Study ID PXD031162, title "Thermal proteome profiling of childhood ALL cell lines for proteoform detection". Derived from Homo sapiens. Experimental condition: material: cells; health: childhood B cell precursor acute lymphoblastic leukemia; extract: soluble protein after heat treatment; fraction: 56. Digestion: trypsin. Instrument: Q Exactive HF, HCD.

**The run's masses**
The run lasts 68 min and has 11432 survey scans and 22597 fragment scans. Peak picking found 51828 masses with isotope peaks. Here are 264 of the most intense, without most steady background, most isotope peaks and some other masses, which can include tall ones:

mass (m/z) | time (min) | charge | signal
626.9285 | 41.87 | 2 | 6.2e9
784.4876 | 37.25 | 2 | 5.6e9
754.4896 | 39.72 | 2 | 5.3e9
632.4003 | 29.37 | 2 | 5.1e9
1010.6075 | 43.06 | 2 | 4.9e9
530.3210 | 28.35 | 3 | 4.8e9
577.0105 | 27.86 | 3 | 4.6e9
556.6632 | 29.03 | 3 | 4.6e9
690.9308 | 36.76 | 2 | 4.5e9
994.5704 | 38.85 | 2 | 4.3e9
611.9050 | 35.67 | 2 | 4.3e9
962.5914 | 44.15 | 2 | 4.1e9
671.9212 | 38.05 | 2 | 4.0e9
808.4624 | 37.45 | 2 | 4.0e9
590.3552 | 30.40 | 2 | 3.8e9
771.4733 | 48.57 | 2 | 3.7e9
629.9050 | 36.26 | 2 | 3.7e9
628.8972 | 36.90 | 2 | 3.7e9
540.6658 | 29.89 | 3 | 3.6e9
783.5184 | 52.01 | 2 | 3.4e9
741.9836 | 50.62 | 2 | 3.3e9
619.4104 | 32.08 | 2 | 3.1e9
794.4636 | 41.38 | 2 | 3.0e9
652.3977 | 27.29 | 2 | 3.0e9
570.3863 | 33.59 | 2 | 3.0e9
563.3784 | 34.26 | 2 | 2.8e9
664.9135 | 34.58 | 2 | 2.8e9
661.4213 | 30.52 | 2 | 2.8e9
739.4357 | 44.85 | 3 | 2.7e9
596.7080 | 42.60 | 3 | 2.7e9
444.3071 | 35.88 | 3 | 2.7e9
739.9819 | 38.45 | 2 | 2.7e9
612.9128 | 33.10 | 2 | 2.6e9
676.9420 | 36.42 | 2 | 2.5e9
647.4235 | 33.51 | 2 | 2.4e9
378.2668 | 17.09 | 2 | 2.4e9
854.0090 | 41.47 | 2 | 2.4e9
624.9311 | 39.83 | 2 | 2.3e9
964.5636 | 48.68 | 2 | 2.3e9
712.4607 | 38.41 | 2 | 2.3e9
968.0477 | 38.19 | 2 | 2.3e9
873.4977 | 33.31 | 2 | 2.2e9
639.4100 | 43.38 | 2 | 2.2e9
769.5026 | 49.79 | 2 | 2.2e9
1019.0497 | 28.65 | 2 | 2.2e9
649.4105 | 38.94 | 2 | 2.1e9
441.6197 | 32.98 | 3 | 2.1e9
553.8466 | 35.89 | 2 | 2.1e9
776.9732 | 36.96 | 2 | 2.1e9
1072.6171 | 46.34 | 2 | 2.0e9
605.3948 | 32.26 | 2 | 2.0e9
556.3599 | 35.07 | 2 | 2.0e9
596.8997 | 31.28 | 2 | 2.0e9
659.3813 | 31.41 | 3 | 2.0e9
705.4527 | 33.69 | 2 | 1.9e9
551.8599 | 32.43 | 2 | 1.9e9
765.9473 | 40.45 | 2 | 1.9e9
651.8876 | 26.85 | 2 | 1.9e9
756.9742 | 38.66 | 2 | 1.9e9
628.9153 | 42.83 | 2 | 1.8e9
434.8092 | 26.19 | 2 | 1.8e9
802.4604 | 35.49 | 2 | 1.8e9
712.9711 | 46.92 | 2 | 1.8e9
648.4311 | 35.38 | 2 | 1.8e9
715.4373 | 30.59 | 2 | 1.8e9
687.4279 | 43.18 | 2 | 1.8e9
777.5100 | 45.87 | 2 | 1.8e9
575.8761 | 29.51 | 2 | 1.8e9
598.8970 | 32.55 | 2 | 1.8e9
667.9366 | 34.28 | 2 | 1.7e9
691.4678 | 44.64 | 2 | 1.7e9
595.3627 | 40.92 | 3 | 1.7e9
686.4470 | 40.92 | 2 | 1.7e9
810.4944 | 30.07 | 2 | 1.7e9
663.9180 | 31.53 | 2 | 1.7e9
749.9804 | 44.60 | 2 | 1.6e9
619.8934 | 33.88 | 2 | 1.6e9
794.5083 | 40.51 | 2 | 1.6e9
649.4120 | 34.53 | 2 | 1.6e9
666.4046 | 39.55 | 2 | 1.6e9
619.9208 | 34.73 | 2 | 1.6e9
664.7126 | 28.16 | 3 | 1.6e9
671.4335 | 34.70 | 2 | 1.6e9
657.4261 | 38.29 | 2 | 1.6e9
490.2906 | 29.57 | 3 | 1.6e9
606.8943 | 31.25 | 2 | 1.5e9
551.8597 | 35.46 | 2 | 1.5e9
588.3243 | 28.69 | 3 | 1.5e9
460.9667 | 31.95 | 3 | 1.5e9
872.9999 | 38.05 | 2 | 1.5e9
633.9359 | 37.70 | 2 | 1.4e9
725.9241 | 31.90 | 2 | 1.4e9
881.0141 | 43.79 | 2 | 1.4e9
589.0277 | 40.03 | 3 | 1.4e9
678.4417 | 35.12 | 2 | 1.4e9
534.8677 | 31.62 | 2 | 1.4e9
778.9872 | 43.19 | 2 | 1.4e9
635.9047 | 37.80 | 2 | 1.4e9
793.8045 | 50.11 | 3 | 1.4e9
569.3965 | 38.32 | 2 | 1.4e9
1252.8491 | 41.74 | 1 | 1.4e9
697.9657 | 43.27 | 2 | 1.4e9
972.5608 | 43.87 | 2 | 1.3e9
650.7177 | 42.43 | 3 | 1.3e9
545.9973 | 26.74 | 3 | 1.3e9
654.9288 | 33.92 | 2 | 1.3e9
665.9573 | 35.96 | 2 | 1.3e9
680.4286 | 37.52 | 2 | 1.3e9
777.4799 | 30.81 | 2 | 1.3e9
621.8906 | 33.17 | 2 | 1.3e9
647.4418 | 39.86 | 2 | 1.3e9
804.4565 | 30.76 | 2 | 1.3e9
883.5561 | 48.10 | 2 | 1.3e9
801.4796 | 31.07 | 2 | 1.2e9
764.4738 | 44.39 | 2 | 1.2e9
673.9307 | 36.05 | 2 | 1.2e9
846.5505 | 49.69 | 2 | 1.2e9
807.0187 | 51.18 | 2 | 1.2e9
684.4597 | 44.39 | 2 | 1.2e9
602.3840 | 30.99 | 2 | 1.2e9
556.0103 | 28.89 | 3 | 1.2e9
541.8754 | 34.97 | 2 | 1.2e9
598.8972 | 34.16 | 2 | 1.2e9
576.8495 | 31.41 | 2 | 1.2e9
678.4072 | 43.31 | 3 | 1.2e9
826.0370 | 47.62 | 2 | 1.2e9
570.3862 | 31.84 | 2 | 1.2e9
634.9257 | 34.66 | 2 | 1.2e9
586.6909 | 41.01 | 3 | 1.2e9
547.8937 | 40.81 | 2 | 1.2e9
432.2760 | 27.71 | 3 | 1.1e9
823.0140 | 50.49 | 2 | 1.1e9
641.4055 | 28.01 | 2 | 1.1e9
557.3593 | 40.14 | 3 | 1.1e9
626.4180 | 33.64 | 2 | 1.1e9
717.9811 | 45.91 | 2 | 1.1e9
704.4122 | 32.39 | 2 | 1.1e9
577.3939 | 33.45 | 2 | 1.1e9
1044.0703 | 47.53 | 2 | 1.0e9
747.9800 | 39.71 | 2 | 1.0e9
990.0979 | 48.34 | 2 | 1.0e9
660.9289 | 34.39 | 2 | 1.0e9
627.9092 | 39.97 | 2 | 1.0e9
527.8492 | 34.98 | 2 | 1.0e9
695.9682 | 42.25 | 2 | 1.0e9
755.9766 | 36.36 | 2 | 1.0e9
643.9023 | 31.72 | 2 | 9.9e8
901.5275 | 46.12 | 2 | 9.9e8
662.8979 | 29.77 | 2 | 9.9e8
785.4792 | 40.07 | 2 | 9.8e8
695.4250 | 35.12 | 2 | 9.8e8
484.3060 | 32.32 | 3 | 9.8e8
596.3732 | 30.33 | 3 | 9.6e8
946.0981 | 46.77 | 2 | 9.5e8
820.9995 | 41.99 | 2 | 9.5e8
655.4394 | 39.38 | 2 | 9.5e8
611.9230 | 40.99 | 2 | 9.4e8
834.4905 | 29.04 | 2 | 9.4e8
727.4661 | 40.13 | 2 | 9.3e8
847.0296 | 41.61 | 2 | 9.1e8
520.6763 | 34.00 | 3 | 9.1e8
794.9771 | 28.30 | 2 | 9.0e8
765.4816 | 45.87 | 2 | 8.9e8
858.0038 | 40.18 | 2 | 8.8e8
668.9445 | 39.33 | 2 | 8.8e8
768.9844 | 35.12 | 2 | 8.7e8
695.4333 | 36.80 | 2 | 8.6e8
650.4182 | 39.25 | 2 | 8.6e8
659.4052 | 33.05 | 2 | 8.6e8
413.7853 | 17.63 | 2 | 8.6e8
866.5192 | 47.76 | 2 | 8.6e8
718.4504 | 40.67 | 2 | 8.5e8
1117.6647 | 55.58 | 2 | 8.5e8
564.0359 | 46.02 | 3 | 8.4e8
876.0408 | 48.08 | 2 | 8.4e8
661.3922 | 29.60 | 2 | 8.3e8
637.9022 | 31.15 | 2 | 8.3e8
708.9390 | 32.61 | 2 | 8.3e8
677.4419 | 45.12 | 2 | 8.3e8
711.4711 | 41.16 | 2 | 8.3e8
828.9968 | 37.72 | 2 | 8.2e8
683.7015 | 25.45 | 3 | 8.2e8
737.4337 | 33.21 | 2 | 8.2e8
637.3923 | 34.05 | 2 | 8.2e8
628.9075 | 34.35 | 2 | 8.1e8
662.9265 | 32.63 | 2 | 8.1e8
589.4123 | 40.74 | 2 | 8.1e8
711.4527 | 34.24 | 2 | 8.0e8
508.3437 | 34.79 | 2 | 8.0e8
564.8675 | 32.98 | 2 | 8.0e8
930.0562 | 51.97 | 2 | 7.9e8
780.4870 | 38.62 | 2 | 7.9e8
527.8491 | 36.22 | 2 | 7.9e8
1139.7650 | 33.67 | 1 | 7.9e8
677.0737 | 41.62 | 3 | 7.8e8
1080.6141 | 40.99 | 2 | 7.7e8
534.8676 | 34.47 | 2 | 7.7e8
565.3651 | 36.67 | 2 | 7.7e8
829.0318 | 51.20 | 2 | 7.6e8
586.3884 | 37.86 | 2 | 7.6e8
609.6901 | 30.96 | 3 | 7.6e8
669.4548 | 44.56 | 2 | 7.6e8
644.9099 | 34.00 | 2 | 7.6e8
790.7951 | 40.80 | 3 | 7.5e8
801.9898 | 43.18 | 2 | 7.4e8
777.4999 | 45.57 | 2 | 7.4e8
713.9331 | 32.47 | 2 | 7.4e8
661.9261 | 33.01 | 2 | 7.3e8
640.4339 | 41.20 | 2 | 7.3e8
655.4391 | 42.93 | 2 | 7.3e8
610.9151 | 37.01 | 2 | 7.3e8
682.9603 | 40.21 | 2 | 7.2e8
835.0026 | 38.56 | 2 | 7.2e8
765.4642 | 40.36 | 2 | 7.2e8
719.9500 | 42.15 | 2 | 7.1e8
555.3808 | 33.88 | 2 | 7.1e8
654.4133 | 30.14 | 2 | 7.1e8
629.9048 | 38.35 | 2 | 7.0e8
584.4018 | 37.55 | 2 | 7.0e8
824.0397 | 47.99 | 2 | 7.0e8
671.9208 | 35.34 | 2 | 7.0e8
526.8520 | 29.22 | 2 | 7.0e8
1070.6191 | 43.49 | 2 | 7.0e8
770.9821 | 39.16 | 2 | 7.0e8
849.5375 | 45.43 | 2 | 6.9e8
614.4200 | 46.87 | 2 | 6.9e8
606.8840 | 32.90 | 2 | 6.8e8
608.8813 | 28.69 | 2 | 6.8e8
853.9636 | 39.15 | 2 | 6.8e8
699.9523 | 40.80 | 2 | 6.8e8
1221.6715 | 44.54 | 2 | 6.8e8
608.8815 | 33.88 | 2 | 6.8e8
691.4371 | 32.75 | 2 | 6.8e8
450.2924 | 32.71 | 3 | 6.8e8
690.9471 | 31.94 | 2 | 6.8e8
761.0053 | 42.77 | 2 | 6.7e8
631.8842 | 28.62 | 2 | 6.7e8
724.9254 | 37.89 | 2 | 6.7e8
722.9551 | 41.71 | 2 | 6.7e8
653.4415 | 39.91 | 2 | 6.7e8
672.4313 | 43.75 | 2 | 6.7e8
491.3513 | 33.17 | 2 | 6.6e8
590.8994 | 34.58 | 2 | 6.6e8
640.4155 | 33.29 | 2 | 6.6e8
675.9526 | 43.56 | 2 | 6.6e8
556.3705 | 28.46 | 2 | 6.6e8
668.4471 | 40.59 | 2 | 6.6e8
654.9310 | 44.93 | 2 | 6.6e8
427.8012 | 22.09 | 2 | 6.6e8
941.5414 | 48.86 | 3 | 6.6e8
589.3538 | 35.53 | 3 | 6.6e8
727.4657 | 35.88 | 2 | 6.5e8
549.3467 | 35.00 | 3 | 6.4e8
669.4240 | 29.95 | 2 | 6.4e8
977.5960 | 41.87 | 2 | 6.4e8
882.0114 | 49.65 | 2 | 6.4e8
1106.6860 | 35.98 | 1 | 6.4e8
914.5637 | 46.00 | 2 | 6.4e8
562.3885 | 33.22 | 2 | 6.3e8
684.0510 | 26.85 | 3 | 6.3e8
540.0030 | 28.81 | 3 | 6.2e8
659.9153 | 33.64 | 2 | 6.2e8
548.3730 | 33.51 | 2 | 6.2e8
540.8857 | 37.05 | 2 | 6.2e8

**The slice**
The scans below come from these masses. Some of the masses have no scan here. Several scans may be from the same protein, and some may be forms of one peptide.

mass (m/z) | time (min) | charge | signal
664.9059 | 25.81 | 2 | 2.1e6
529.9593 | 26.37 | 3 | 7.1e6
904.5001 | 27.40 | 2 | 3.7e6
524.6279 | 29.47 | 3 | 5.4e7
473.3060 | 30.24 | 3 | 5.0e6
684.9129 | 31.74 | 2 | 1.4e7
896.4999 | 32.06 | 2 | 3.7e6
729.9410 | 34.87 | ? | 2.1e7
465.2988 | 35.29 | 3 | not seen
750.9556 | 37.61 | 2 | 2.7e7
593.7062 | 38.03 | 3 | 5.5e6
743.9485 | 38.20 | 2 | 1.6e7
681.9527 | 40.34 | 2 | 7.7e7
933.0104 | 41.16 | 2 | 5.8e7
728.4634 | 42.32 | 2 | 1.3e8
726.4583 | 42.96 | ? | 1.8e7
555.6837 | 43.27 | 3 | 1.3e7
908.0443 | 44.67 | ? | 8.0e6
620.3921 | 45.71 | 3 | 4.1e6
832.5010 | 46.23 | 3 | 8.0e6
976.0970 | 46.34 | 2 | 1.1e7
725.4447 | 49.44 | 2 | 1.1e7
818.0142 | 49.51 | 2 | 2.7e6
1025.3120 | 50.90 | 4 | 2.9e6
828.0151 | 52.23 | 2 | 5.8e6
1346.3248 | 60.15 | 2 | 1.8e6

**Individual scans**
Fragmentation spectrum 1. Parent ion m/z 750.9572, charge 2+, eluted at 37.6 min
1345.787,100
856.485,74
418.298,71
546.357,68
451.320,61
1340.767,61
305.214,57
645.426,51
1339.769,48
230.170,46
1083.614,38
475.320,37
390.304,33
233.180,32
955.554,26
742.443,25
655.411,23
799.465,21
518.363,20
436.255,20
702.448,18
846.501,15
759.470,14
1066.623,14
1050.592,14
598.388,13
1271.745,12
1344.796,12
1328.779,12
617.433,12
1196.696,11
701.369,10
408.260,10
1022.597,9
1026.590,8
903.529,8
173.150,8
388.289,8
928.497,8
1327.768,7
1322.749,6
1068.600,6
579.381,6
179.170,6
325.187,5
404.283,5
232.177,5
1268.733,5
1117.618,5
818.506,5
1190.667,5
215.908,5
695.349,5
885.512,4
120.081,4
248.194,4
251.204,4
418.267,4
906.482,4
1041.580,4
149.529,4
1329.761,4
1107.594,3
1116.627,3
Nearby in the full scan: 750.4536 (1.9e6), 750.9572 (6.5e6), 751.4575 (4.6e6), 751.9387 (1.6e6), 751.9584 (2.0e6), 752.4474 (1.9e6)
Ion assignments: 120.081 = imm(F), 305.214 = cleaved tag, 390.304 = a1, 418.298 = b1, 451.320 = y1, 475.320 = b2, 518.363 = a3, 546.357 = b3, 598.388 = y2, 617.433 = a4, 645.426 = b4, 655.411 = y3, 702.448 = b5, 742.443 = y4, 759.470 = b6, 799.465 = y5, 818.506 = a7, 846.501 = b7, 856.485 = y6, 885.512 = b8-H2O, 903.529 = b8, 955.554 = y7, 1022.597 = a9, 1026.590 = y8, 1050.592 = b9, 1083.614 = y9
First choice: (+304.21)-LGAVGGSGFK(+304.21) (0.99)
From: Elongator complex protein 1 (ELP1, O95163)

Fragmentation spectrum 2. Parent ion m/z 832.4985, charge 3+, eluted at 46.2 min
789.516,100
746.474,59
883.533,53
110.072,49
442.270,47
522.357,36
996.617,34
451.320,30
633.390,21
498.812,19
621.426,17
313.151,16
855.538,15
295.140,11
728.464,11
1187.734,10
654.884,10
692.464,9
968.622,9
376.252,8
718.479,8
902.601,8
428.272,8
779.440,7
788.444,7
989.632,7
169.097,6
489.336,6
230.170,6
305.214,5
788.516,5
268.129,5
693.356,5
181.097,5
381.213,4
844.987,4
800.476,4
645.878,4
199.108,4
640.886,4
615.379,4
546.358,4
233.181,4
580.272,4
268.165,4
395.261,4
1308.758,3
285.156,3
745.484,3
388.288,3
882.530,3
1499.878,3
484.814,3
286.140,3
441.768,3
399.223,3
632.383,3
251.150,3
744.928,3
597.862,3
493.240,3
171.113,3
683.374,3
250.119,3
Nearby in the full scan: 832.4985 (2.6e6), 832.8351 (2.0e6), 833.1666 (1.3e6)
Ion assignments: 110.072 = imm(H), 169.097 = internal-PA, 171.113 = internal-LG, 181.097 = internal-PT-H2O, 199.108 = internal-PT, 251.150 = internal-LH, 268.129 = internal-PTS-H2O, 268.165 = internal-PAV, 286.140 = internal-PTS, 295.140 = internal-PTN-H2O, 305.214 = cleaved tag, 313.151 = internal-PTN, 376.252 = b1, 395.261 = y5^2+, 399.223 = internal-PTSL, 442.270 = b6^2+, 451.320 = y1, 489.336 = b2, 498.812 = b7^2+, 522.357 = y2, 546.358 = b3, 597.862 = b9^2+, 615.379 = b4-H2O, 621.426 = y3, 633.390 = b4, 645.878 = b10-H2O^2+, 654.884 = b10^2+, 692.464 = y4, 718.479 = a5, 728.464 = b5-H2O, 744.928 = b12-H2O^2+, 746.474 = b5, 788.444 = b13-H2O^2+, 789.516 = y5, 844.987 = b14-H2O^2+, 855.538 = a6, 883.533 = b6, 902.601 = y6, 968.622 = a7, 989.632 = y7, 996.617 = b7, 1187.734 = y9, 1308.758 = b10, 1499.878 = y12
First choice: (+304.21)-ALGSLHLPTNPTSLPAVAK(+304.21) (0.99)
From: Lysosomal Pro-X carboxypeptidase (PRCP, P42785)

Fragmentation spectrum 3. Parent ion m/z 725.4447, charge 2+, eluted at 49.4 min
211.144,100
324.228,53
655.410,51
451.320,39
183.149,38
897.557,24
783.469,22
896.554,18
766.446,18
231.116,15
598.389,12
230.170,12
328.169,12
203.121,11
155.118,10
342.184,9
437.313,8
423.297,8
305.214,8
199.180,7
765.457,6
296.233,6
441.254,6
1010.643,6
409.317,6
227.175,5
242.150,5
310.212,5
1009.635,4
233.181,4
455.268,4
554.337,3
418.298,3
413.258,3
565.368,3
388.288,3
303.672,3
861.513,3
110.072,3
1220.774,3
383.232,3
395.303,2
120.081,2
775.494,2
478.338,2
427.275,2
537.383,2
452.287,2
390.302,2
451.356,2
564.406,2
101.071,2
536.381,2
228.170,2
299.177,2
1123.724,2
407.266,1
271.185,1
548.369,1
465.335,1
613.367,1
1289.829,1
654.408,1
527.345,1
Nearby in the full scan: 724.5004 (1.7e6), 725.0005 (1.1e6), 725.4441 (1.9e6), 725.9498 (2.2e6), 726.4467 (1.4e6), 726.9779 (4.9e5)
Ion assignments: 101.071 = imm(Q), 120.081 = imm(F), 203.121 = a2, 231.116 = b2, 305.214 = cleaved tag, 324.228 = internal-PLI, 328.169 = b3, 342.184 = internal-MPL, 413.258 = a4, 437.313 = internal-PLII, 441.254 = b4, 451.320 = y1, 455.268 = internal-MPLI, 554.337 = b5, 565.368 = internal-PLIIQ, 598.389 = y2, 655.410 = y3, 765.457 = y4-H2O, 766.446 = y4-NH3, 783.469 = y4, 896.554 = y5, 1009.635 = y6
First choice: VMPLIIQGFK(+304.21) (0.99)
From: Selenide, water dikinase 1 (SEPHS1, P49903)

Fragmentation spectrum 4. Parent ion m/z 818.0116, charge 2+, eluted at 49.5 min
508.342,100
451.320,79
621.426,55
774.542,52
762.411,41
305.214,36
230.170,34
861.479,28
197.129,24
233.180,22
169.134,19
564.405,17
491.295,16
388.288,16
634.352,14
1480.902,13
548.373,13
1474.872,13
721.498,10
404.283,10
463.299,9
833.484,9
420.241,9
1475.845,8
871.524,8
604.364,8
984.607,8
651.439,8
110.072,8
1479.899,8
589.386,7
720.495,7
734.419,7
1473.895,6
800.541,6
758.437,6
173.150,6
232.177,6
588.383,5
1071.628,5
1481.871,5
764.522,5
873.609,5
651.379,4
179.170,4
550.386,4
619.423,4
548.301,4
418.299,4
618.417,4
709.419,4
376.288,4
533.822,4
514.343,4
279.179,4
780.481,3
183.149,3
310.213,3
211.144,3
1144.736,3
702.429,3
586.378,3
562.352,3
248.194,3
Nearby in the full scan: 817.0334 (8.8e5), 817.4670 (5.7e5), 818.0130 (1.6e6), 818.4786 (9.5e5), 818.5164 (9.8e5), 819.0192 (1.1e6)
Ion assignments: 305.214 = cleaved tag, 310.213 = internal-VPL, 451.320 = y1, 463.299 = a1, 491.295 = b1, 564.405 = y2, 634.352 = b2, 734.419 = a3, 762.411 = b3, 774.542 = y4, 833.484 = a4, 861.479 = b4, 873.609 = y5, 1144.736 = y7
First choice: (+304.21)-WE(+14.02)QVPLIK(+304.21) (0.90)
From: Thymidylate kinase (DTYMK, P23919)

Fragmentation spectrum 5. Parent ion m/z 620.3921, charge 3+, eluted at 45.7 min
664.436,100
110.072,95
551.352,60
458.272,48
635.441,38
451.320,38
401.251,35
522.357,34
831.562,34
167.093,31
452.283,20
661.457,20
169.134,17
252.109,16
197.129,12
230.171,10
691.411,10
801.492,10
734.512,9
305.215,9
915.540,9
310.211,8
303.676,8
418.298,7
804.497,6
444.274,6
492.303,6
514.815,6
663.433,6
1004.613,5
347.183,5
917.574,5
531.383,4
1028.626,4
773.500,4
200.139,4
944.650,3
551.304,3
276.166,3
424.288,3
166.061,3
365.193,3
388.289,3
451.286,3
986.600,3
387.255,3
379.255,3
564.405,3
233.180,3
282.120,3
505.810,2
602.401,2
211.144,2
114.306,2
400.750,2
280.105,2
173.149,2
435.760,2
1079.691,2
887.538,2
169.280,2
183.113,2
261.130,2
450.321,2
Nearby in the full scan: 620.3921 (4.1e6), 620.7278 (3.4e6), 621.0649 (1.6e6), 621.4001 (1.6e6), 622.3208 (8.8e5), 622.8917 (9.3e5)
Ion assignments: 110.072 = imm(H), 169.134 = internal-PV-CO, 197.129 = internal-PV, 211.144 = internal-LP, 252.109 = internal-HN, 305.215 = cleaved tag, 310.211 = internal-LPV, 365.193 = internal-IHN, 401.251 = b4^2+, 424.288 = a1, 451.320 = y1, 452.283 = b1, 458.272 = b5^2+, 505.810 = b6-H2O^2+, 514.815 = b6^2+, 522.357 = y2, 551.352 = b2, 635.441 = y3, 664.436 = b3, 734.512 = y4, 773.500 = a4, 801.492 = b4, 831.562 = y5, 887.538 = a5, 915.540 = b5, 944.650 = y6, 1028.626 = b6
First choice: (+304.21)-FVIHNLPVLAK(+304.21) (0.90)
From: Selenide, water dikinase 1 (SEPHS1, P49903)

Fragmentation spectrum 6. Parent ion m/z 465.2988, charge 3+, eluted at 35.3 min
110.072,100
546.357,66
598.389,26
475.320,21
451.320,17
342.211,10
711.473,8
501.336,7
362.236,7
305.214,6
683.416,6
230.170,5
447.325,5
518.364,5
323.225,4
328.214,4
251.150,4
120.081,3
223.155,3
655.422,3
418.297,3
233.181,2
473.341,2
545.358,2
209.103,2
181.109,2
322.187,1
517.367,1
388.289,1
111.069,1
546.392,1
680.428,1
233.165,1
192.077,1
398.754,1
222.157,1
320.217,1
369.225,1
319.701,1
Ion assignments: 110.072 = imm(H), 120.081 = imm(F), 181.109 = internal-AH-CO, 209.103 = internal-AH, 223.155 = internal-HL-CO, 251.150 = internal-HL, 305.214 = cleaved tag, 322.187 = internal-IAH, 342.211 = b4^2+, 362.236 = b1, 398.754 = b5^2+, 447.325 = a2, 451.320 = y1, 475.320 = b2, 518.364 = a3, 546.357 = b3, 598.389 = y2, 655.422 = a4, 683.416 = b4, 711.473 = y3
First choice: (+304.21)-GIAHLFK(+304.21) (0.99)
From: Dihydrolipoyl dehydrogenase, mitochondrial (DLD, P09622)

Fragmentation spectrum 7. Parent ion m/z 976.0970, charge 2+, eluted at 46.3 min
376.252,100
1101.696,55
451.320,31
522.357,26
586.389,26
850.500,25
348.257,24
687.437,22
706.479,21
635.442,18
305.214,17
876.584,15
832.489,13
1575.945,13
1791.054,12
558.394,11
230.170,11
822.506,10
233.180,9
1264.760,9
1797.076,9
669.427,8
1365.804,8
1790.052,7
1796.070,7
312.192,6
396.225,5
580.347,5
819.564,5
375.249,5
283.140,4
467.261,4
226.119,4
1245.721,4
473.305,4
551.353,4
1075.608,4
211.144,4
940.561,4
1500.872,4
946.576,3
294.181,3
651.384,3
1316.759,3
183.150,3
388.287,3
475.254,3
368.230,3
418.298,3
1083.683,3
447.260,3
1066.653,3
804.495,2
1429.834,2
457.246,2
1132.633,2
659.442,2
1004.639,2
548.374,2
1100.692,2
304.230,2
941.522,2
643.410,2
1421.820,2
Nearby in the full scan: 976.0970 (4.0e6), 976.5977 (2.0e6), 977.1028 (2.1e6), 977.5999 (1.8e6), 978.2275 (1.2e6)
Ion assignments: 183.150 = internal-PI-CO, 211.144 = internal-PI, 226.119 = internal-PQ, 283.140 = internal-PQG, 294.181 = internal-PIT-H2O, 305.214 = cleaved tag, 312.192 = internal-PIT, 348.257 = a1, 376.252 = b1, 396.225 = internal-PQGL, 451.320 = y1, 467.261 = internal-PQGLA, 473.305 = b2, 475.254 = internal-PITY, 522.357 = y2, 551.353 = y8^2+, 558.394 = a3, 580.347 = internal-PQGLAL, 586.389 = b3, 635.442 = y3, 659.442 = a4, 669.427 = b4-H2O, 687.437 = b4, 706.479 = y4, 819.564 = y5, 822.506 = a5, 832.489 = b5-H2O, 850.500 = b5, 876.584 = y6, 1004.639 = y7, 1075.608 = b7, 1101.696 = y8, 1132.633 = b8, 1245.721 = b9, 1264.760 = y9, 1316.759 = b10, 1365.804 = y10, 1429.834 = b11, 1500.872 = b12, 1575.945 = y12
First choice: (+304.21)-APITYPQGLALAK(+304.21) (0.99)
From: Ras-related C3 botulinum toxin substrate 2 (RAC2, P15153)

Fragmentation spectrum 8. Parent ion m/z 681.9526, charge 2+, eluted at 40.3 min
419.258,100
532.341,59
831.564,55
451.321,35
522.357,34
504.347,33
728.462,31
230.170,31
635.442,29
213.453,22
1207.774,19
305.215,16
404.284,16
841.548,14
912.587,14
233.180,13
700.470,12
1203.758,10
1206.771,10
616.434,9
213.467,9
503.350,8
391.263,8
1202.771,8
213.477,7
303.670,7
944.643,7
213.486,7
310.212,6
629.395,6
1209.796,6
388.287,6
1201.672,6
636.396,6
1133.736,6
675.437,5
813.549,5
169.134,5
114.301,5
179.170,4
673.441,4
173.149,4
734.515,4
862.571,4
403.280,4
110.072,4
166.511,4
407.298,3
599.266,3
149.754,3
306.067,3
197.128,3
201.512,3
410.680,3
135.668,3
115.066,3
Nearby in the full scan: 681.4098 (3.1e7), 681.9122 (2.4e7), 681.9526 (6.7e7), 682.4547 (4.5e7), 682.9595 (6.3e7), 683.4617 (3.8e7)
Against scan 5, this peptide measures about 496.26 Da lighter. The peaks in common include that scan's y1, y2, y3, y4, y5 and y6.
Ion assignments: 169.134 = internal-PV-CO, 197.128 = internal-PV, 305.215 = cleaved tag, 310.212 = internal-LPV, 391.263 = a1, 419.258 = b1, 451.321 = y1, 504.347 = a2, 522.357 = y2, 532.341 = b2, 629.395 = b3, 635.442 = y3, 673.441 = prec-NH3^2+, 700.470 = a4, 728.462 = b4, 734.515 = y4, 813.549 = a5, 831.564 = y5, 841.548 = b5, 912.587 = b6, 944.643 = y6
First choice: (+304.21)-NLPVLAK(+304.21) (0.99)
From: Selenide, water dikinase 1 (SEPHS1, P49903)

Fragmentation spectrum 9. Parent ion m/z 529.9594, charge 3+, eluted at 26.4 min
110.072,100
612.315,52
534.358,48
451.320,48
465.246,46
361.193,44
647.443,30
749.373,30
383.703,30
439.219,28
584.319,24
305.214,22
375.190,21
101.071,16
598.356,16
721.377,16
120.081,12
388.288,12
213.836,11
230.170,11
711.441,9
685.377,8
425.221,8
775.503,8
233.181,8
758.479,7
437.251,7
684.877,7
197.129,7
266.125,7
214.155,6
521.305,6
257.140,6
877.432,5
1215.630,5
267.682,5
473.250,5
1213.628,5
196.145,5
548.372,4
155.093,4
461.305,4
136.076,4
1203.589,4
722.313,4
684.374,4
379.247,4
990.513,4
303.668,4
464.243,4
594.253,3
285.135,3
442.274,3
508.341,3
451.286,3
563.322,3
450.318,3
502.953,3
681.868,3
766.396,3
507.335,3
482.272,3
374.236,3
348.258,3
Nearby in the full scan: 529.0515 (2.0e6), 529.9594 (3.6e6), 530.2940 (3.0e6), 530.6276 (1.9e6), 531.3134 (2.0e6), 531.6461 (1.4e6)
Ion assignments: 101.071 = imm(Q), 110.072 = imm(H), 120.081 = imm(F), 257.140 = internal-FH-CO, 266.125 = internal-HQ, 285.135 = internal-FH, 305.214 = cleaved tag, 375.190 = b3^2+, 437.251 = a1, 439.219 = b4^2+, 451.320 = y1, 465.246 = b1, 534.358 = y2-CH4SO, 584.319 = a2, 598.356 = y2, 612.315 = b2, 647.443 = y3-CH4SO, 711.441 = y3, 721.377 = a3, 749.373 = b3, 775.503 = y4-CH4SO, 877.432 = b4, 990.513 = b5
First choice: (+304.21)-C(+57.02)FHQLM(+15.99)K(+304.21) (0.99)
From: Thymidylate kinase (DTYMK, P23919)

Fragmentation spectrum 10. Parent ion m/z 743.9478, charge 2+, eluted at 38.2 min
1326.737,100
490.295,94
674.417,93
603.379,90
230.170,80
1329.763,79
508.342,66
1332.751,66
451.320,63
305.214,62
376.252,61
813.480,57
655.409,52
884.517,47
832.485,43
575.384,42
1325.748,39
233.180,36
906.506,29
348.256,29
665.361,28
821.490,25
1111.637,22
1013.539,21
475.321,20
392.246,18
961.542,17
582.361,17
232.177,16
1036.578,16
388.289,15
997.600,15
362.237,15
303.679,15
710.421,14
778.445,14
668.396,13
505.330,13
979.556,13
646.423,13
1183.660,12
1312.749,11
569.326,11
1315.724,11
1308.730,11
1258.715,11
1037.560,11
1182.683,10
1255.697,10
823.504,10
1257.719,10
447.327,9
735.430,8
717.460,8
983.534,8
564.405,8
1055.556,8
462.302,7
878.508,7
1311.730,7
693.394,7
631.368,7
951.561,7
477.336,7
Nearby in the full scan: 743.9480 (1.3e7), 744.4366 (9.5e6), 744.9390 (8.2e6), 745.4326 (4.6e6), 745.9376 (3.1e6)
Ion assignments: 305.214 = cleaved tag, 348.256 = a1, 376.252 = b1, 451.320 = y1, 462.302 = a2, 490.295 = b2, 508.342 = y2, 575.384 = a3, 603.379 = b3, 646.423 = a4, 655.409 = y3, 674.417 = b4, 735.430 = prec-NH3^2+, 813.480 = y5, 832.485 = b6, 884.517 = y6, 951.561 = a7, 961.542 = b7-H2O, 979.556 = b7, 997.600 = y7, 1036.578 = b8, 1111.637 = y8
First choice: (+304.21)-ANLAASFGK(+304.21) (0.99)
From: Dihydrolipoyl dehydrogenase, mitochondrial (DLD, P09622)

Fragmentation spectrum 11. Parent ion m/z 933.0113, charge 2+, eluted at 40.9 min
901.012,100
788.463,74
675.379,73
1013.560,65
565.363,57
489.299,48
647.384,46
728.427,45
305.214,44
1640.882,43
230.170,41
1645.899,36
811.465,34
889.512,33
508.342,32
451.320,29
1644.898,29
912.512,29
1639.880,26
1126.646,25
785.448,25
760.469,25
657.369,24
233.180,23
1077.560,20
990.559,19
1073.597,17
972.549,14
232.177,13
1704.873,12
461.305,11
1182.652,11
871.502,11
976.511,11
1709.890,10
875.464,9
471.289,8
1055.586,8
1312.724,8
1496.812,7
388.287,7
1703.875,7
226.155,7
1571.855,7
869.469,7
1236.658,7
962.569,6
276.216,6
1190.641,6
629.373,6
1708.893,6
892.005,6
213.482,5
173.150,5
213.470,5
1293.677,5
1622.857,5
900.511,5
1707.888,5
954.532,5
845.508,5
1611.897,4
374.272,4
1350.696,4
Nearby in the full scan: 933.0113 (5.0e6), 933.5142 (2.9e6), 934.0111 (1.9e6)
Ion assignments: 305.214 = cleaved tag, 374.272 = a1, 451.320 = y1, 461.305 = a2, 471.289 = b2-H2O, 489.299 = b2, 508.342 = y2, 565.363 = y3, 647.384 = a3, 657.369 = b3-H2O, 675.379 = b3, 728.427 = y4, 760.469 = a4, 788.463 = b4, 811.465 = y5-CH4SO, 871.502 = b5-H2O, 875.464 = y5, 889.512 = b5, 901.012 = prec-CH4SO^2+, 912.512 = y6-CH4SO, 962.569 = a6, 972.549 = b6-H2O, 976.511 = y6, 990.559 = b6, 1013.560 = y7-CH4SO, 1073.597 = b7-CH4SO, 1077.560 = y7, 1126.646 = y8-CH4SO, 1190.641 = y8, 1236.658 = b8-CH4SO, 1293.677 = b9-CH4SO, 1312.724 = y9-CH4SO, 1350.696 = b10-CH4SO
First choice: (+304.21)-PSWITTM(+15.99)YGGK(+304.21) (0.99)
From: Lysosomal Pro-X carboxypeptidase (PRCP, P42785)

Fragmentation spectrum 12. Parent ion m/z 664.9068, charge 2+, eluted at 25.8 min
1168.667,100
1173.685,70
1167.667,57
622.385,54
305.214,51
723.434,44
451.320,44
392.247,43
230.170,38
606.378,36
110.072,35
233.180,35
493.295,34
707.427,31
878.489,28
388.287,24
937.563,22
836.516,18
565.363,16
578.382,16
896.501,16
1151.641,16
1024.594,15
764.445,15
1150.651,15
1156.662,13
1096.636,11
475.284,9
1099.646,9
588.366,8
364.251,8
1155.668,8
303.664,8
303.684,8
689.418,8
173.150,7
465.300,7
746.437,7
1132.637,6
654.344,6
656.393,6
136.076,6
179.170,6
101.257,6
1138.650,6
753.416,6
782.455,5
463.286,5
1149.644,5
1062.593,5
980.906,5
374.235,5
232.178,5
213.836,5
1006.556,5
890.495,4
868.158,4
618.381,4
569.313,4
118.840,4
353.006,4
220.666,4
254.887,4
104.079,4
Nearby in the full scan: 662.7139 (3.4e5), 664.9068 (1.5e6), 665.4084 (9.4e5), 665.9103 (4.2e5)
Ion assignments: 305.214 = cleaved tag, 364.251 = a1, 392.247 = b1, 451.320 = y1, 465.300 = a2, 475.284 = b2-H2O, 493.295 = b2, 565.363 = y2, 578.382 = a3, 588.366 = b3-H2O, 606.378 = b3, 622.385 = y3, 656.393 = prec-NH3^2+, 689.418 = b4-H2O, 707.427 = b4, 723.434 = y4, 746.437 = b5-H2O, 764.445 = b5, 836.516 = y5, 878.489 = b6, 937.563 = y6
First choice: (+304.21)-STLTGNK(+304.21) (0.99)
From: Ribosome biogenesis protein WDR12 (WDR12, Q9GZL7)

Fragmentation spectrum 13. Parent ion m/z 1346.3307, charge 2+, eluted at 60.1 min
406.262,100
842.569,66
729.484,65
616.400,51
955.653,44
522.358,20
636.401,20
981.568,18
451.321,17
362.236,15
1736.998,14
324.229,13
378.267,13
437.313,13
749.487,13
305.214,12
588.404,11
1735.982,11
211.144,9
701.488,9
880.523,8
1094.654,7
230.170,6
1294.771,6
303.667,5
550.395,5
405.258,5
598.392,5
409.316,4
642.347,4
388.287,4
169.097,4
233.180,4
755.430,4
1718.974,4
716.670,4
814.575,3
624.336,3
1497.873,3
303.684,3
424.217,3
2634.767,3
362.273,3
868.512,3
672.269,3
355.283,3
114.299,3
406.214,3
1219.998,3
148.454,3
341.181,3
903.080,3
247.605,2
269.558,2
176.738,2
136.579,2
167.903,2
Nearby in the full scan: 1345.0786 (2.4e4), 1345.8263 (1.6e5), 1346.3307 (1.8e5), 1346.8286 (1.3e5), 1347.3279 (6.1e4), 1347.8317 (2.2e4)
Ion assignments: 169.097 = internal-PA, 211.144 = internal-PI, 305.214 = cleaved tag, 324.229 = internal-PII, 341.181 = internal-PAAT, 378.267 = a1, 406.262 = b1, 437.313 = internal-PIII, 451.321 = y1, 522.358 = y2, 550.395 = internal-PIIII, 588.404 = a3, 598.392 = b3-H2O, 616.400 = b3, 636.401 = y3, 701.488 = a4, 729.484 = b4, 749.487 = y4, 814.575 = a5, 842.569 = b5, 880.523 = y5, 955.653 = b6, 981.568 = y6, 1094.654 = y7, 1294.771 = y9, 1718.974 = y14-NH3, 1735.982 = y14, 1736.998 = y14 M+1
First choice: (+304.21)-TPIIIIPAATTSLITMLNAK(+304.21) isolated at M+1 (0.99)
From: Parafibromin (CDC73, Q6P1J9)

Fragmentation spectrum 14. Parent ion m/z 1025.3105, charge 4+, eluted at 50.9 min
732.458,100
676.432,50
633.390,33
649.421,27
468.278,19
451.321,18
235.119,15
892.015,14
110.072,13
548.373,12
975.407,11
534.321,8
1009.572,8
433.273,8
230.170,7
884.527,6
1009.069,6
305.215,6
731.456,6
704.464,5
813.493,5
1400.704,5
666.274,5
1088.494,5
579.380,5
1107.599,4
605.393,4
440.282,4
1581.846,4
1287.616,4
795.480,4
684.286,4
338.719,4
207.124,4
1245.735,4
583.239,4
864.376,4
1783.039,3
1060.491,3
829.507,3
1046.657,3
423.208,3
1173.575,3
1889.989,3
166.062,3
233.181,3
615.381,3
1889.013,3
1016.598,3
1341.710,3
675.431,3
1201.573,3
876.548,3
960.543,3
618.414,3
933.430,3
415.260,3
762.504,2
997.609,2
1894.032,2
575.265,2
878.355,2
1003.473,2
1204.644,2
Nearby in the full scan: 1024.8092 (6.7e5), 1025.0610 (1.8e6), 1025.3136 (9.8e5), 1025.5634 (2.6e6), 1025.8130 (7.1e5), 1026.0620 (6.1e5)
Ion assignments: 110.072 = imm(H), 207.124 = internal-PH-CO, 235.119 = internal-PH, 305.215 = cleaved tag, 338.719 = y3^2+, 423.208 = internal-PPPM, 433.273 = b1, 451.321 = y1, 534.321 = b2, 579.380 = y2, 583.239 = internal-PPPMC(+57.02), 605.393 = a3, 615.381 = b3-H2O, 633.390 = b3, 676.432 = y3, 684.286 = internal-PPPMC(+57.02)T, 704.464 = a4, 732.458 = b4, 795.480 = y4-H2O, 813.493 = y4, 829.507 = b5, 884.527 = y5, 892.015 = y13^2+, 960.543 = y14^2+, 997.609 = y6, 1009.069 = y15^2+, 1009.572 = y15^2+ M+1, 1245.735 = y8
First choice: (+304.21)-QTVVPPPMC(+57.02)TYQLLFPHPVNQVTFLAHPQK(+304.21) isolated at M+2 (0.95)
From: Elongator complex protein 1 (ELP1, O95163)

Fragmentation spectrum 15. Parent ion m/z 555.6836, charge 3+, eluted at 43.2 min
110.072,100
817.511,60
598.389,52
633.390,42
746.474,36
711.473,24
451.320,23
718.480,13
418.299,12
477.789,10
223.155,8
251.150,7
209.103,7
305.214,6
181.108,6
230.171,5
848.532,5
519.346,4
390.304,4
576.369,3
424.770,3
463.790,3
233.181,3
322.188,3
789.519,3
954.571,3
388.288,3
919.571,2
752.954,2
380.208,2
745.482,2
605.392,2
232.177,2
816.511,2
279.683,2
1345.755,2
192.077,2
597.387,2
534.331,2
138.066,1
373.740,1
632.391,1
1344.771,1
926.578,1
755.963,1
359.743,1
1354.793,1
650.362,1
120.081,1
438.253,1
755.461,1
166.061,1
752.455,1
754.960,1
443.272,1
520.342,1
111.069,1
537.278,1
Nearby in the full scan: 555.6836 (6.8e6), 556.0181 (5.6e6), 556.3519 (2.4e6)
Compared with scan 6, the neutral mass is about 271.15 Da heavier. Recurring here: scan 6's y1, y2 and y3. Moved by the same mass, divided by the ion's charge: scan 6's b1 to 633.390 (b4 here), b2 to 746.474 (b5 here), b3 to 817.511 (b6 here), b4 to 954.571 (b7 here), b4^2+ to 477.789 (b7^2+ here).
Ion assignments: 110.072 = imm(H), 120.081 = imm(F), 181.108 = internal-AH-CO, 209.103 = internal-AH, 223.155 = internal-HL-CO, 251.150 = internal-HL, 305.214 = cleaved tag, 322.188 = internal-IAH, 390.304 = a1, 418.299 = b1, 424.770 = y4^2+, 451.320 = y1, 477.789 = b7^2+, 519.346 = b2, 534.331 = b8^2+, 576.369 = b3, 598.389 = y2, 605.392 = a4, 633.390 = b4, 711.473 = y3, 718.480 = a5, 746.474 = b5, 789.519 = a6, 817.511 = b6, 848.532 = y4, 919.571 = y5, 926.578 = a7, 954.571 = b7
First choice: (+304.21)-LTGGIAHLFK(+304.21) (0.99)
From: Dihydrolipoyl dehydrogenase, mitochondrial (DLD, P09622)

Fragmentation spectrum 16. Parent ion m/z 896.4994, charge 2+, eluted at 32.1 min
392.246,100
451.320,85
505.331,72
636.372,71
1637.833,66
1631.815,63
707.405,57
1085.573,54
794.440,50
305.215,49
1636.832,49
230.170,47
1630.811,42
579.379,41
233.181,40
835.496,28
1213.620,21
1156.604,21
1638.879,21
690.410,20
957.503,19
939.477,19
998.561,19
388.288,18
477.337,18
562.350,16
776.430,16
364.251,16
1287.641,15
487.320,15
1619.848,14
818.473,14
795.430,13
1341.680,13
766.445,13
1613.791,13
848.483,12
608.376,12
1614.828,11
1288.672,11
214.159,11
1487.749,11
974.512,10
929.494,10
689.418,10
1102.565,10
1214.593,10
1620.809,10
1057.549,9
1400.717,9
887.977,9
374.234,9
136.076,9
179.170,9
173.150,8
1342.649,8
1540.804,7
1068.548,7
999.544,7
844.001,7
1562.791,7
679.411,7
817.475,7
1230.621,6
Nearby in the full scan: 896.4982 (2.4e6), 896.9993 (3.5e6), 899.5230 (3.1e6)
Ion assignments: 136.076 = imm(Y), 305.215 = cleaved tag, 364.251 = a1, 392.246 = b1, 451.320 = y1, 477.337 = a2, 487.320 = b2-H2O, 505.331 = b2, 562.350 = y2-NH3, 579.379 = y2, 608.376 = a3, 636.372 = b3, 679.411 = a4, 690.410 = y3-NH3, 707.405 = b4, 766.445 = a5, 776.430 = b5-H2O, 794.440 = b5, 818.473 = y4-NH3, 835.496 = y4, 957.503 = b6, 998.561 = y5, 1213.620 = b8, 1341.680 = b9
First choice: (+304.21)-SIMASYQQQK(+304.21) (0.99)
From: Elongator complex protein 1 (ELP1, O95163)

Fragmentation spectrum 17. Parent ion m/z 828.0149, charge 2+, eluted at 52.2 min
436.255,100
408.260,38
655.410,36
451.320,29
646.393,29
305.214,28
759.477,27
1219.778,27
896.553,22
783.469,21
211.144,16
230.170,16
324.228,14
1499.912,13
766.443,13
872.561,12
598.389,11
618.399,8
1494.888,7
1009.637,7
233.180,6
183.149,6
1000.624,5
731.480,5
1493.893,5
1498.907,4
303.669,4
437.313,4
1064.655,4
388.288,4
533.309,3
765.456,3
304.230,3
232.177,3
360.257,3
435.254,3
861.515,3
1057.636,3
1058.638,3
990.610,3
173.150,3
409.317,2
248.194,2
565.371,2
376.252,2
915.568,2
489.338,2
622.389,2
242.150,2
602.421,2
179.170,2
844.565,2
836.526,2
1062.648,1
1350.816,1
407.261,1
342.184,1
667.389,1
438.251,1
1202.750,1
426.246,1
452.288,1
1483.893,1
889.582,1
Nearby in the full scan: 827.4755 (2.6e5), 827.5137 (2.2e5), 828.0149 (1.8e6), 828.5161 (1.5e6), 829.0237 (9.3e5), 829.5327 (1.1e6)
Against scan 3, this peptide measures about 205.14 Da heavier. The peaks in common include scan 3's y1, y2, y3, y4, y5 and y6. Shifted by that mass: that scan's b2 to 436.255 (b1 here), b3 to 533.309 (b2 here), b4 to 646.393 (b3 here), b5 to 759.477 (b4 here).
Ion assignments: 183.149 = internal-PL-CO, 211.144 = internal-PL, 242.150 = internal-IQ, 305.214 = cleaved tag, 324.228 = internal-PLI, 408.260 = a1, 436.255 = b1, 437.313 = internal-PLII, 451.320 = y1, 533.309 = b2, 565.371 = internal-PLIIQ, 598.389 = y2, 618.399 = a3, 622.389 = internal-PLIIQG, 646.393 = b3, 655.410 = y3, 731.480 = a4, 759.477 = b4, 765.456 = y4-H2O, 766.443 = y4-NH3, 783.469 = y4, 844.565 = a5, 872.561 = b5, 896.553 = y5, 1000.624 = b6, 1009.637 = y6, 1057.636 = b7, 1058.638 = b7 M+1, 1202.750 = y8-NH3, 1219.778 = y8
First choice: (+304.21)-MPLIIQGFK(+304.21) (0.99)
From: Selenide, water dikinase 1 (SEPHS1, P49903)

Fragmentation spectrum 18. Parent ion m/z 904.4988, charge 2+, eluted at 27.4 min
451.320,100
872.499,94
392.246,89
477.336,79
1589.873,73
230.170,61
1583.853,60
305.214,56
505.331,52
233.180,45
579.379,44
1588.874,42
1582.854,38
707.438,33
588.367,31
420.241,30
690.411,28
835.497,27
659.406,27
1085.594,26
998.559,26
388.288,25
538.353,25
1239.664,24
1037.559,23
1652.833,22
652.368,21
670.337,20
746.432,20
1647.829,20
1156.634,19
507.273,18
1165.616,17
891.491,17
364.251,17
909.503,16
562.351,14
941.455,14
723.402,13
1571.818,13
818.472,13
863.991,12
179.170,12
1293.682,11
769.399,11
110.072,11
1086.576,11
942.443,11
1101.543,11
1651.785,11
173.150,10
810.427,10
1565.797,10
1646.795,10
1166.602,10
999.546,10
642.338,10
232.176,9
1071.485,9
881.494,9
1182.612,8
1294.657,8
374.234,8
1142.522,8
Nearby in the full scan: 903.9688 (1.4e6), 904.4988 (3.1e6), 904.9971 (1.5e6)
Compared with scan 16, this peptide measures about 16.00 Da heavier. Shared peaks include that scan's b1, b2, y1, y2, y4 and y5. Moved by the same mass: that scan's b3 to 652.368, b4 to 723.402, b5 to 810.427.
Ion assignments: 305.214 = cleaved tag, 364.251 = a1, 392.246 = b1, 451.320 = y1, 477.336 = a2, 505.331 = b2, 562.351 = y2-NH3, 579.379 = y2, 588.367 = b3-CH4SO, 652.368 = b3, 659.406 = b4-CH4SO, 690.411 = y3-NH3, 707.438 = y3, 723.402 = b4, 746.432 = b5-CH4SO, 810.427 = b5, 818.472 = y4-NH3, 835.497 = y4, 872.499 = prec-CH4SO^2+, 909.503 = b6-CH4SO, 998.559 = y5, 1037.559 = b7-CH4SO, 1085.594 = y6, 1156.634 = y7, 1165.616 = b8-CH4SO, 1239.664 = y8-CH4SO, 1293.682 = b9-CH4SO
First choice: (+304.21)-SIM(+15.99)ASYQQQK(+304.21) (0.99)
From: Elongator complex protein 1 (ELP1, O95163)

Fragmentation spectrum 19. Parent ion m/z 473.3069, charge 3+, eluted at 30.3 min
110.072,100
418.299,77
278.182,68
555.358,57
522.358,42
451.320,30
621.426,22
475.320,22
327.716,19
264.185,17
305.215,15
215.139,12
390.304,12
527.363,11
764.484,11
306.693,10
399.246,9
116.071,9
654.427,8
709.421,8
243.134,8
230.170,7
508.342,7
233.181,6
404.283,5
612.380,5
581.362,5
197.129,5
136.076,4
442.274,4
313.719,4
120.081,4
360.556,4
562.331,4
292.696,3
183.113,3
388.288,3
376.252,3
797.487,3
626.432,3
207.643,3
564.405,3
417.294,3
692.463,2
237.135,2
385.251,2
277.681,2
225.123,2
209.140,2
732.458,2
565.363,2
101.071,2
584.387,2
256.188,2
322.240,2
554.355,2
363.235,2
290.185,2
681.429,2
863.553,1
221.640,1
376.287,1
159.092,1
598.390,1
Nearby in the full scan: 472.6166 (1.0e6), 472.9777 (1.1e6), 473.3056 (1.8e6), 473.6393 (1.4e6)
Ion assignments: 110.072 = imm(H), 209.140 = internal-HV-CO, 215.139 = internal-VE(+14.02)-CO, 225.123 = internal-VE(+14.02)-H2O, 237.135 = internal-HV, 243.134 = internal-VE(+14.02), 278.182 = b2^2+, 305.215 = cleaved tag, 327.716 = b3^2+, 390.304 = a1, 399.246 = b4^2+, 418.299 = b1, 451.320 = y1, 522.358 = y2, 527.363 = a2, 555.358 = b2, 621.426 = y3, 626.432 = a3, 654.427 = b3, 764.484 = y4, 797.487 = b4, 863.553 = y5
First choice: (+304.21)-LHVE(+14.02)VAK(+304.21) (0.85)
From: 17S U2 SnRNP complex component HTATSF1 (HTATSF1, O43719)

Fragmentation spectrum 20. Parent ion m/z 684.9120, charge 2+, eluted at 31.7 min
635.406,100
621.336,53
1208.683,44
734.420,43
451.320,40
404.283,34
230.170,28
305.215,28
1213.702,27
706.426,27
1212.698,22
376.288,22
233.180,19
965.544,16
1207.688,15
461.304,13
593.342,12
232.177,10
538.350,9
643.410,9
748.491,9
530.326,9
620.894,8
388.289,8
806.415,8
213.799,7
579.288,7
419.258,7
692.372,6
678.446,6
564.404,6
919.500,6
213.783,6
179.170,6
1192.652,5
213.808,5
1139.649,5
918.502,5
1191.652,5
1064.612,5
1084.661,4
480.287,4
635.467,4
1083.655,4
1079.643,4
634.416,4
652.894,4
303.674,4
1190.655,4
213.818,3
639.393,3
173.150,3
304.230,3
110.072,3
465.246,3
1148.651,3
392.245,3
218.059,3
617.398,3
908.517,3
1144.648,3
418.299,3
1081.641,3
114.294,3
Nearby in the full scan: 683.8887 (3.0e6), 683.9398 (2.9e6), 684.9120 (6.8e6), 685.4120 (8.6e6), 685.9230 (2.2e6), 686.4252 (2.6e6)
Ion assignments: 218.059 = internal-GC(+57.02), 305.215 = cleaved tag, 376.288 = a1, 404.283 = b1, 451.320 = y1, 461.304 = b2, 538.350 = y2, 593.342 = a3, 617.398 = y3-H2O, 621.336 = b3, 635.406 = y3, 706.426 = a4, 734.420 = b4, 748.491 = y4, 908.517 = y5, 918.502 = b6, 965.544 = y6
First choice: (+304.21)-VGC(+57.02)IPSK(+304.21) (0.99)
From: Dihydrolipoyl dehydrogenase, mitochondrial (DLD, P09622)

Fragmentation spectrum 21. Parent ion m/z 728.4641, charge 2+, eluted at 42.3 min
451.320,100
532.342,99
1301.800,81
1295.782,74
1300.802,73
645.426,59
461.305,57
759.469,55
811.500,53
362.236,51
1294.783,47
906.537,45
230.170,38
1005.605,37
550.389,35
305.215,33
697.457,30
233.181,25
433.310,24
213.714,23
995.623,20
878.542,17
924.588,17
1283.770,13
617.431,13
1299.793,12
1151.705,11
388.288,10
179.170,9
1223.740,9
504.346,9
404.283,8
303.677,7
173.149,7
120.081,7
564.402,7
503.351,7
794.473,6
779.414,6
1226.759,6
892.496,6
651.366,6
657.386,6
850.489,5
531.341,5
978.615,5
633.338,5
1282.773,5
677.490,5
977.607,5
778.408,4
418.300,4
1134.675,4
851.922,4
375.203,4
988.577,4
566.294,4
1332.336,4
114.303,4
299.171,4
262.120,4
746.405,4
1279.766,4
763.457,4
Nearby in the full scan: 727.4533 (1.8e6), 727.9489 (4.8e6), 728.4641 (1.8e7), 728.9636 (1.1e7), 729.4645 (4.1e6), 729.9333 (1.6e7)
Ion assignments: 120.081 = imm(F), 262.120 = internal-NF, 299.171 = internal-AIN, 305.215 = cleaved tag, 362.236 = b1, 375.203 = internal-INF, 433.310 = a2, 451.320 = y1, 461.305 = b2, 504.346 = a3, 532.342 = b3, 550.389 = y2, 617.431 = a4, 645.426 = b4, 697.457 = y3, 759.469 = b5, 794.473 = y4-NH3, 811.500 = y4, 878.542 = a6, 906.537 = b6, 924.588 = y5, 977.607 = a7, 978.615 = a7 M+1, 988.577 = b7-NH3, 995.623 = y6, 1005.605 = b7
First choice: (+304.21)-GVAINFVK(+304.21) (0.99)
From: Eukaryotic initiation factor 4A-III (EIF4A3, P38919)

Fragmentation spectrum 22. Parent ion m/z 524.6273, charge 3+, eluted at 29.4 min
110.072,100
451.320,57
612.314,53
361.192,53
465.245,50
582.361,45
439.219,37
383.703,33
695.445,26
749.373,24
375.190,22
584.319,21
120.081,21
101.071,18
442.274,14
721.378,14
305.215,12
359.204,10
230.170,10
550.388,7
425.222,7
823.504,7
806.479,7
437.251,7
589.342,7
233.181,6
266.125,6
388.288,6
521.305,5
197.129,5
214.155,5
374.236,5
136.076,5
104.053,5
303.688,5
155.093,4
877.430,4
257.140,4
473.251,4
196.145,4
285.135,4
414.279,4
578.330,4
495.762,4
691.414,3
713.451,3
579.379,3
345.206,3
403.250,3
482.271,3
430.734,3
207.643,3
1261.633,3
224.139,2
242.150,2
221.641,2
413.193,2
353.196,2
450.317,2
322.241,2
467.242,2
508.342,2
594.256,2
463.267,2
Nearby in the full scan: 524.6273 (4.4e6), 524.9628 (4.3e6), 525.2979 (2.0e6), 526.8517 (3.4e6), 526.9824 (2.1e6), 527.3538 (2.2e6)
Relative to scan 9, this peptide measures about 16.00 Da lighter. Recurring here: that scan's b1, b2, b3, b3^2+, b4, b4^2+ and y1. Moved by the same mass: that scan's y2 to 582.361, y3 to 695.445.
Ion assignments: 101.071 = imm(Q), 104.053 = imm(M), 110.072 = imm(H), 120.081 = imm(F), 214.155 = internal-QL-CO, 242.150 = internal-QL, 257.140 = internal-FH-CO, 266.125 = internal-HQ, 285.135 = internal-FH, 305.215 = cleaved tag, 375.190 = b3^2+, 413.193 = internal-FHQ, 437.251 = a1, 439.219 = b4^2+, 451.320 = y1, 465.245 = b1, 495.762 = b5^2+, 582.361 = y2, 584.319 = a2, 612.314 = b2, 695.445 = y3, 721.378 = a3, 749.373 = b3, 806.479 = y4-NH3, 823.504 = y4, 877.430 = b4
First choice: (+304.21)-C(+57.02)FHQLMK(+304.21) (0.99)
From: Thymidylate kinase (DTYMK, P23919)

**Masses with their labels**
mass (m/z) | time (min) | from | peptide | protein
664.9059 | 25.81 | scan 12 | (+304.21)-STLTGNK(+304.21) | WDR12
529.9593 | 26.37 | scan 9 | (+304.21)-C(+57.02)FHQLM(+15.99)K(+304.21) | DTYMK
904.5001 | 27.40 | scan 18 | (+304.21)-SIM(+15.99)ASYQQQK(+304.21) | ELP1
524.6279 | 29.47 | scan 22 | (+304.21)-C(+57.02)FHQLMK(+304.21) | DTYMK
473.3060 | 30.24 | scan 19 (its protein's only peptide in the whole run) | (+304.21)-LHVE(+14.02)VAK(+304.21) | HTATSF1 (rests on one peptide)
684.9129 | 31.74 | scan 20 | (+304.21)-VGC(+57.02)IPSK(+304.21) | DLD
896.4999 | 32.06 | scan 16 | (+304.21)-SIMASYQQQK(+304.21) | ELP1
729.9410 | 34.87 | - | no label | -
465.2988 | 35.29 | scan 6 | (+304.21)-GIAHLFK(+304.21) | DLD
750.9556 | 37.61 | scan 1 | (+304.21)-LGAVGGSGFK(+304.21) | ELP1
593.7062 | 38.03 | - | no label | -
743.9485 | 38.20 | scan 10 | (+304.21)-ANLAASFGK(+304.21) | DLD
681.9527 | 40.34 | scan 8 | (+304.21)-NLPVLAK(+304.21) | SEPHS1
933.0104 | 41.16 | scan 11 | (+304.21)-PSWITTM(+15.99)YGGK(+304.21) | PRCP
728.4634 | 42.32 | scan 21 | (+304.21)-GVAINFVK(+304.21) | EIF4A3
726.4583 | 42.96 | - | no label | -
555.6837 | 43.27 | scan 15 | (+304.21)-LTGGIAHLFK(+304.21) | DLD
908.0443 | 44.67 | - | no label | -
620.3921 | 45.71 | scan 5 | (+304.21)-FVIHNLPVLAK(+304.21) | SEPHS1
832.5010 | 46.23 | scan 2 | (+304.21)-ALGSLHLPTNPTSLPAVAK(+304.21) | PRCP
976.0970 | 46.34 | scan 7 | (+304.21)-APITYPQGLALAK(+304.21) | RAC2
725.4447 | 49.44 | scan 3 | VMPLIIQGFK(+304.21) | SEPHS1
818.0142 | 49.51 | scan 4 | (+304.21)-WE(+14.02)QVPLIK(+304.21) | DTYMK
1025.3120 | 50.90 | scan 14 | (+304.21)-QTVVPPPMC(+57.02)TYQLLFPHPVNQVTFLAHPQK(+304.21) isolated at M+2 | ELP1
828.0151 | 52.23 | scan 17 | (+304.21)-MPLIIQGFK(+304.21) | SEPHS1
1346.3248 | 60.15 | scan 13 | (+304.21)-TPIIIIPAATTSLITMLNAK(+304.21) isolated at M+1 | CDC73

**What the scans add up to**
- Scans 1, 14, 16 and 18: 3 peptides of Elongator complex protein 1 (ELP1, O95163). These scans cover residues 406-435, 465-474 and 1295-1304 of its 1332 residues.
- Scans 2 and 11: 2 peptides of Lysosomal Pro-X carboxypeptidase (PRCP, P42785). These scans cover residues 28-46 and 404-414 of its 496 residues.
- Scans 3, 5, 8 and 17: 4 peptides of Selenide, water dikinase 1 (SEPHS1, P49903). These scans cover residues 140-149 and 288-298 of its 392 residues.
- Scans 4, 9 and 22: 2 peptides of Thymidylate kinase (DTYMK, P23919). These scans cover residues 77-84 and 163-169 of its 212 residues.
- Scans 6, 10, 15 and 20: 4 peptides of Dihydrolipoyl dehydrogenase, mitochondrial (DLD, P09622). These scans cover residues 83-89, 134-143 and 497-505 of its 509 residues.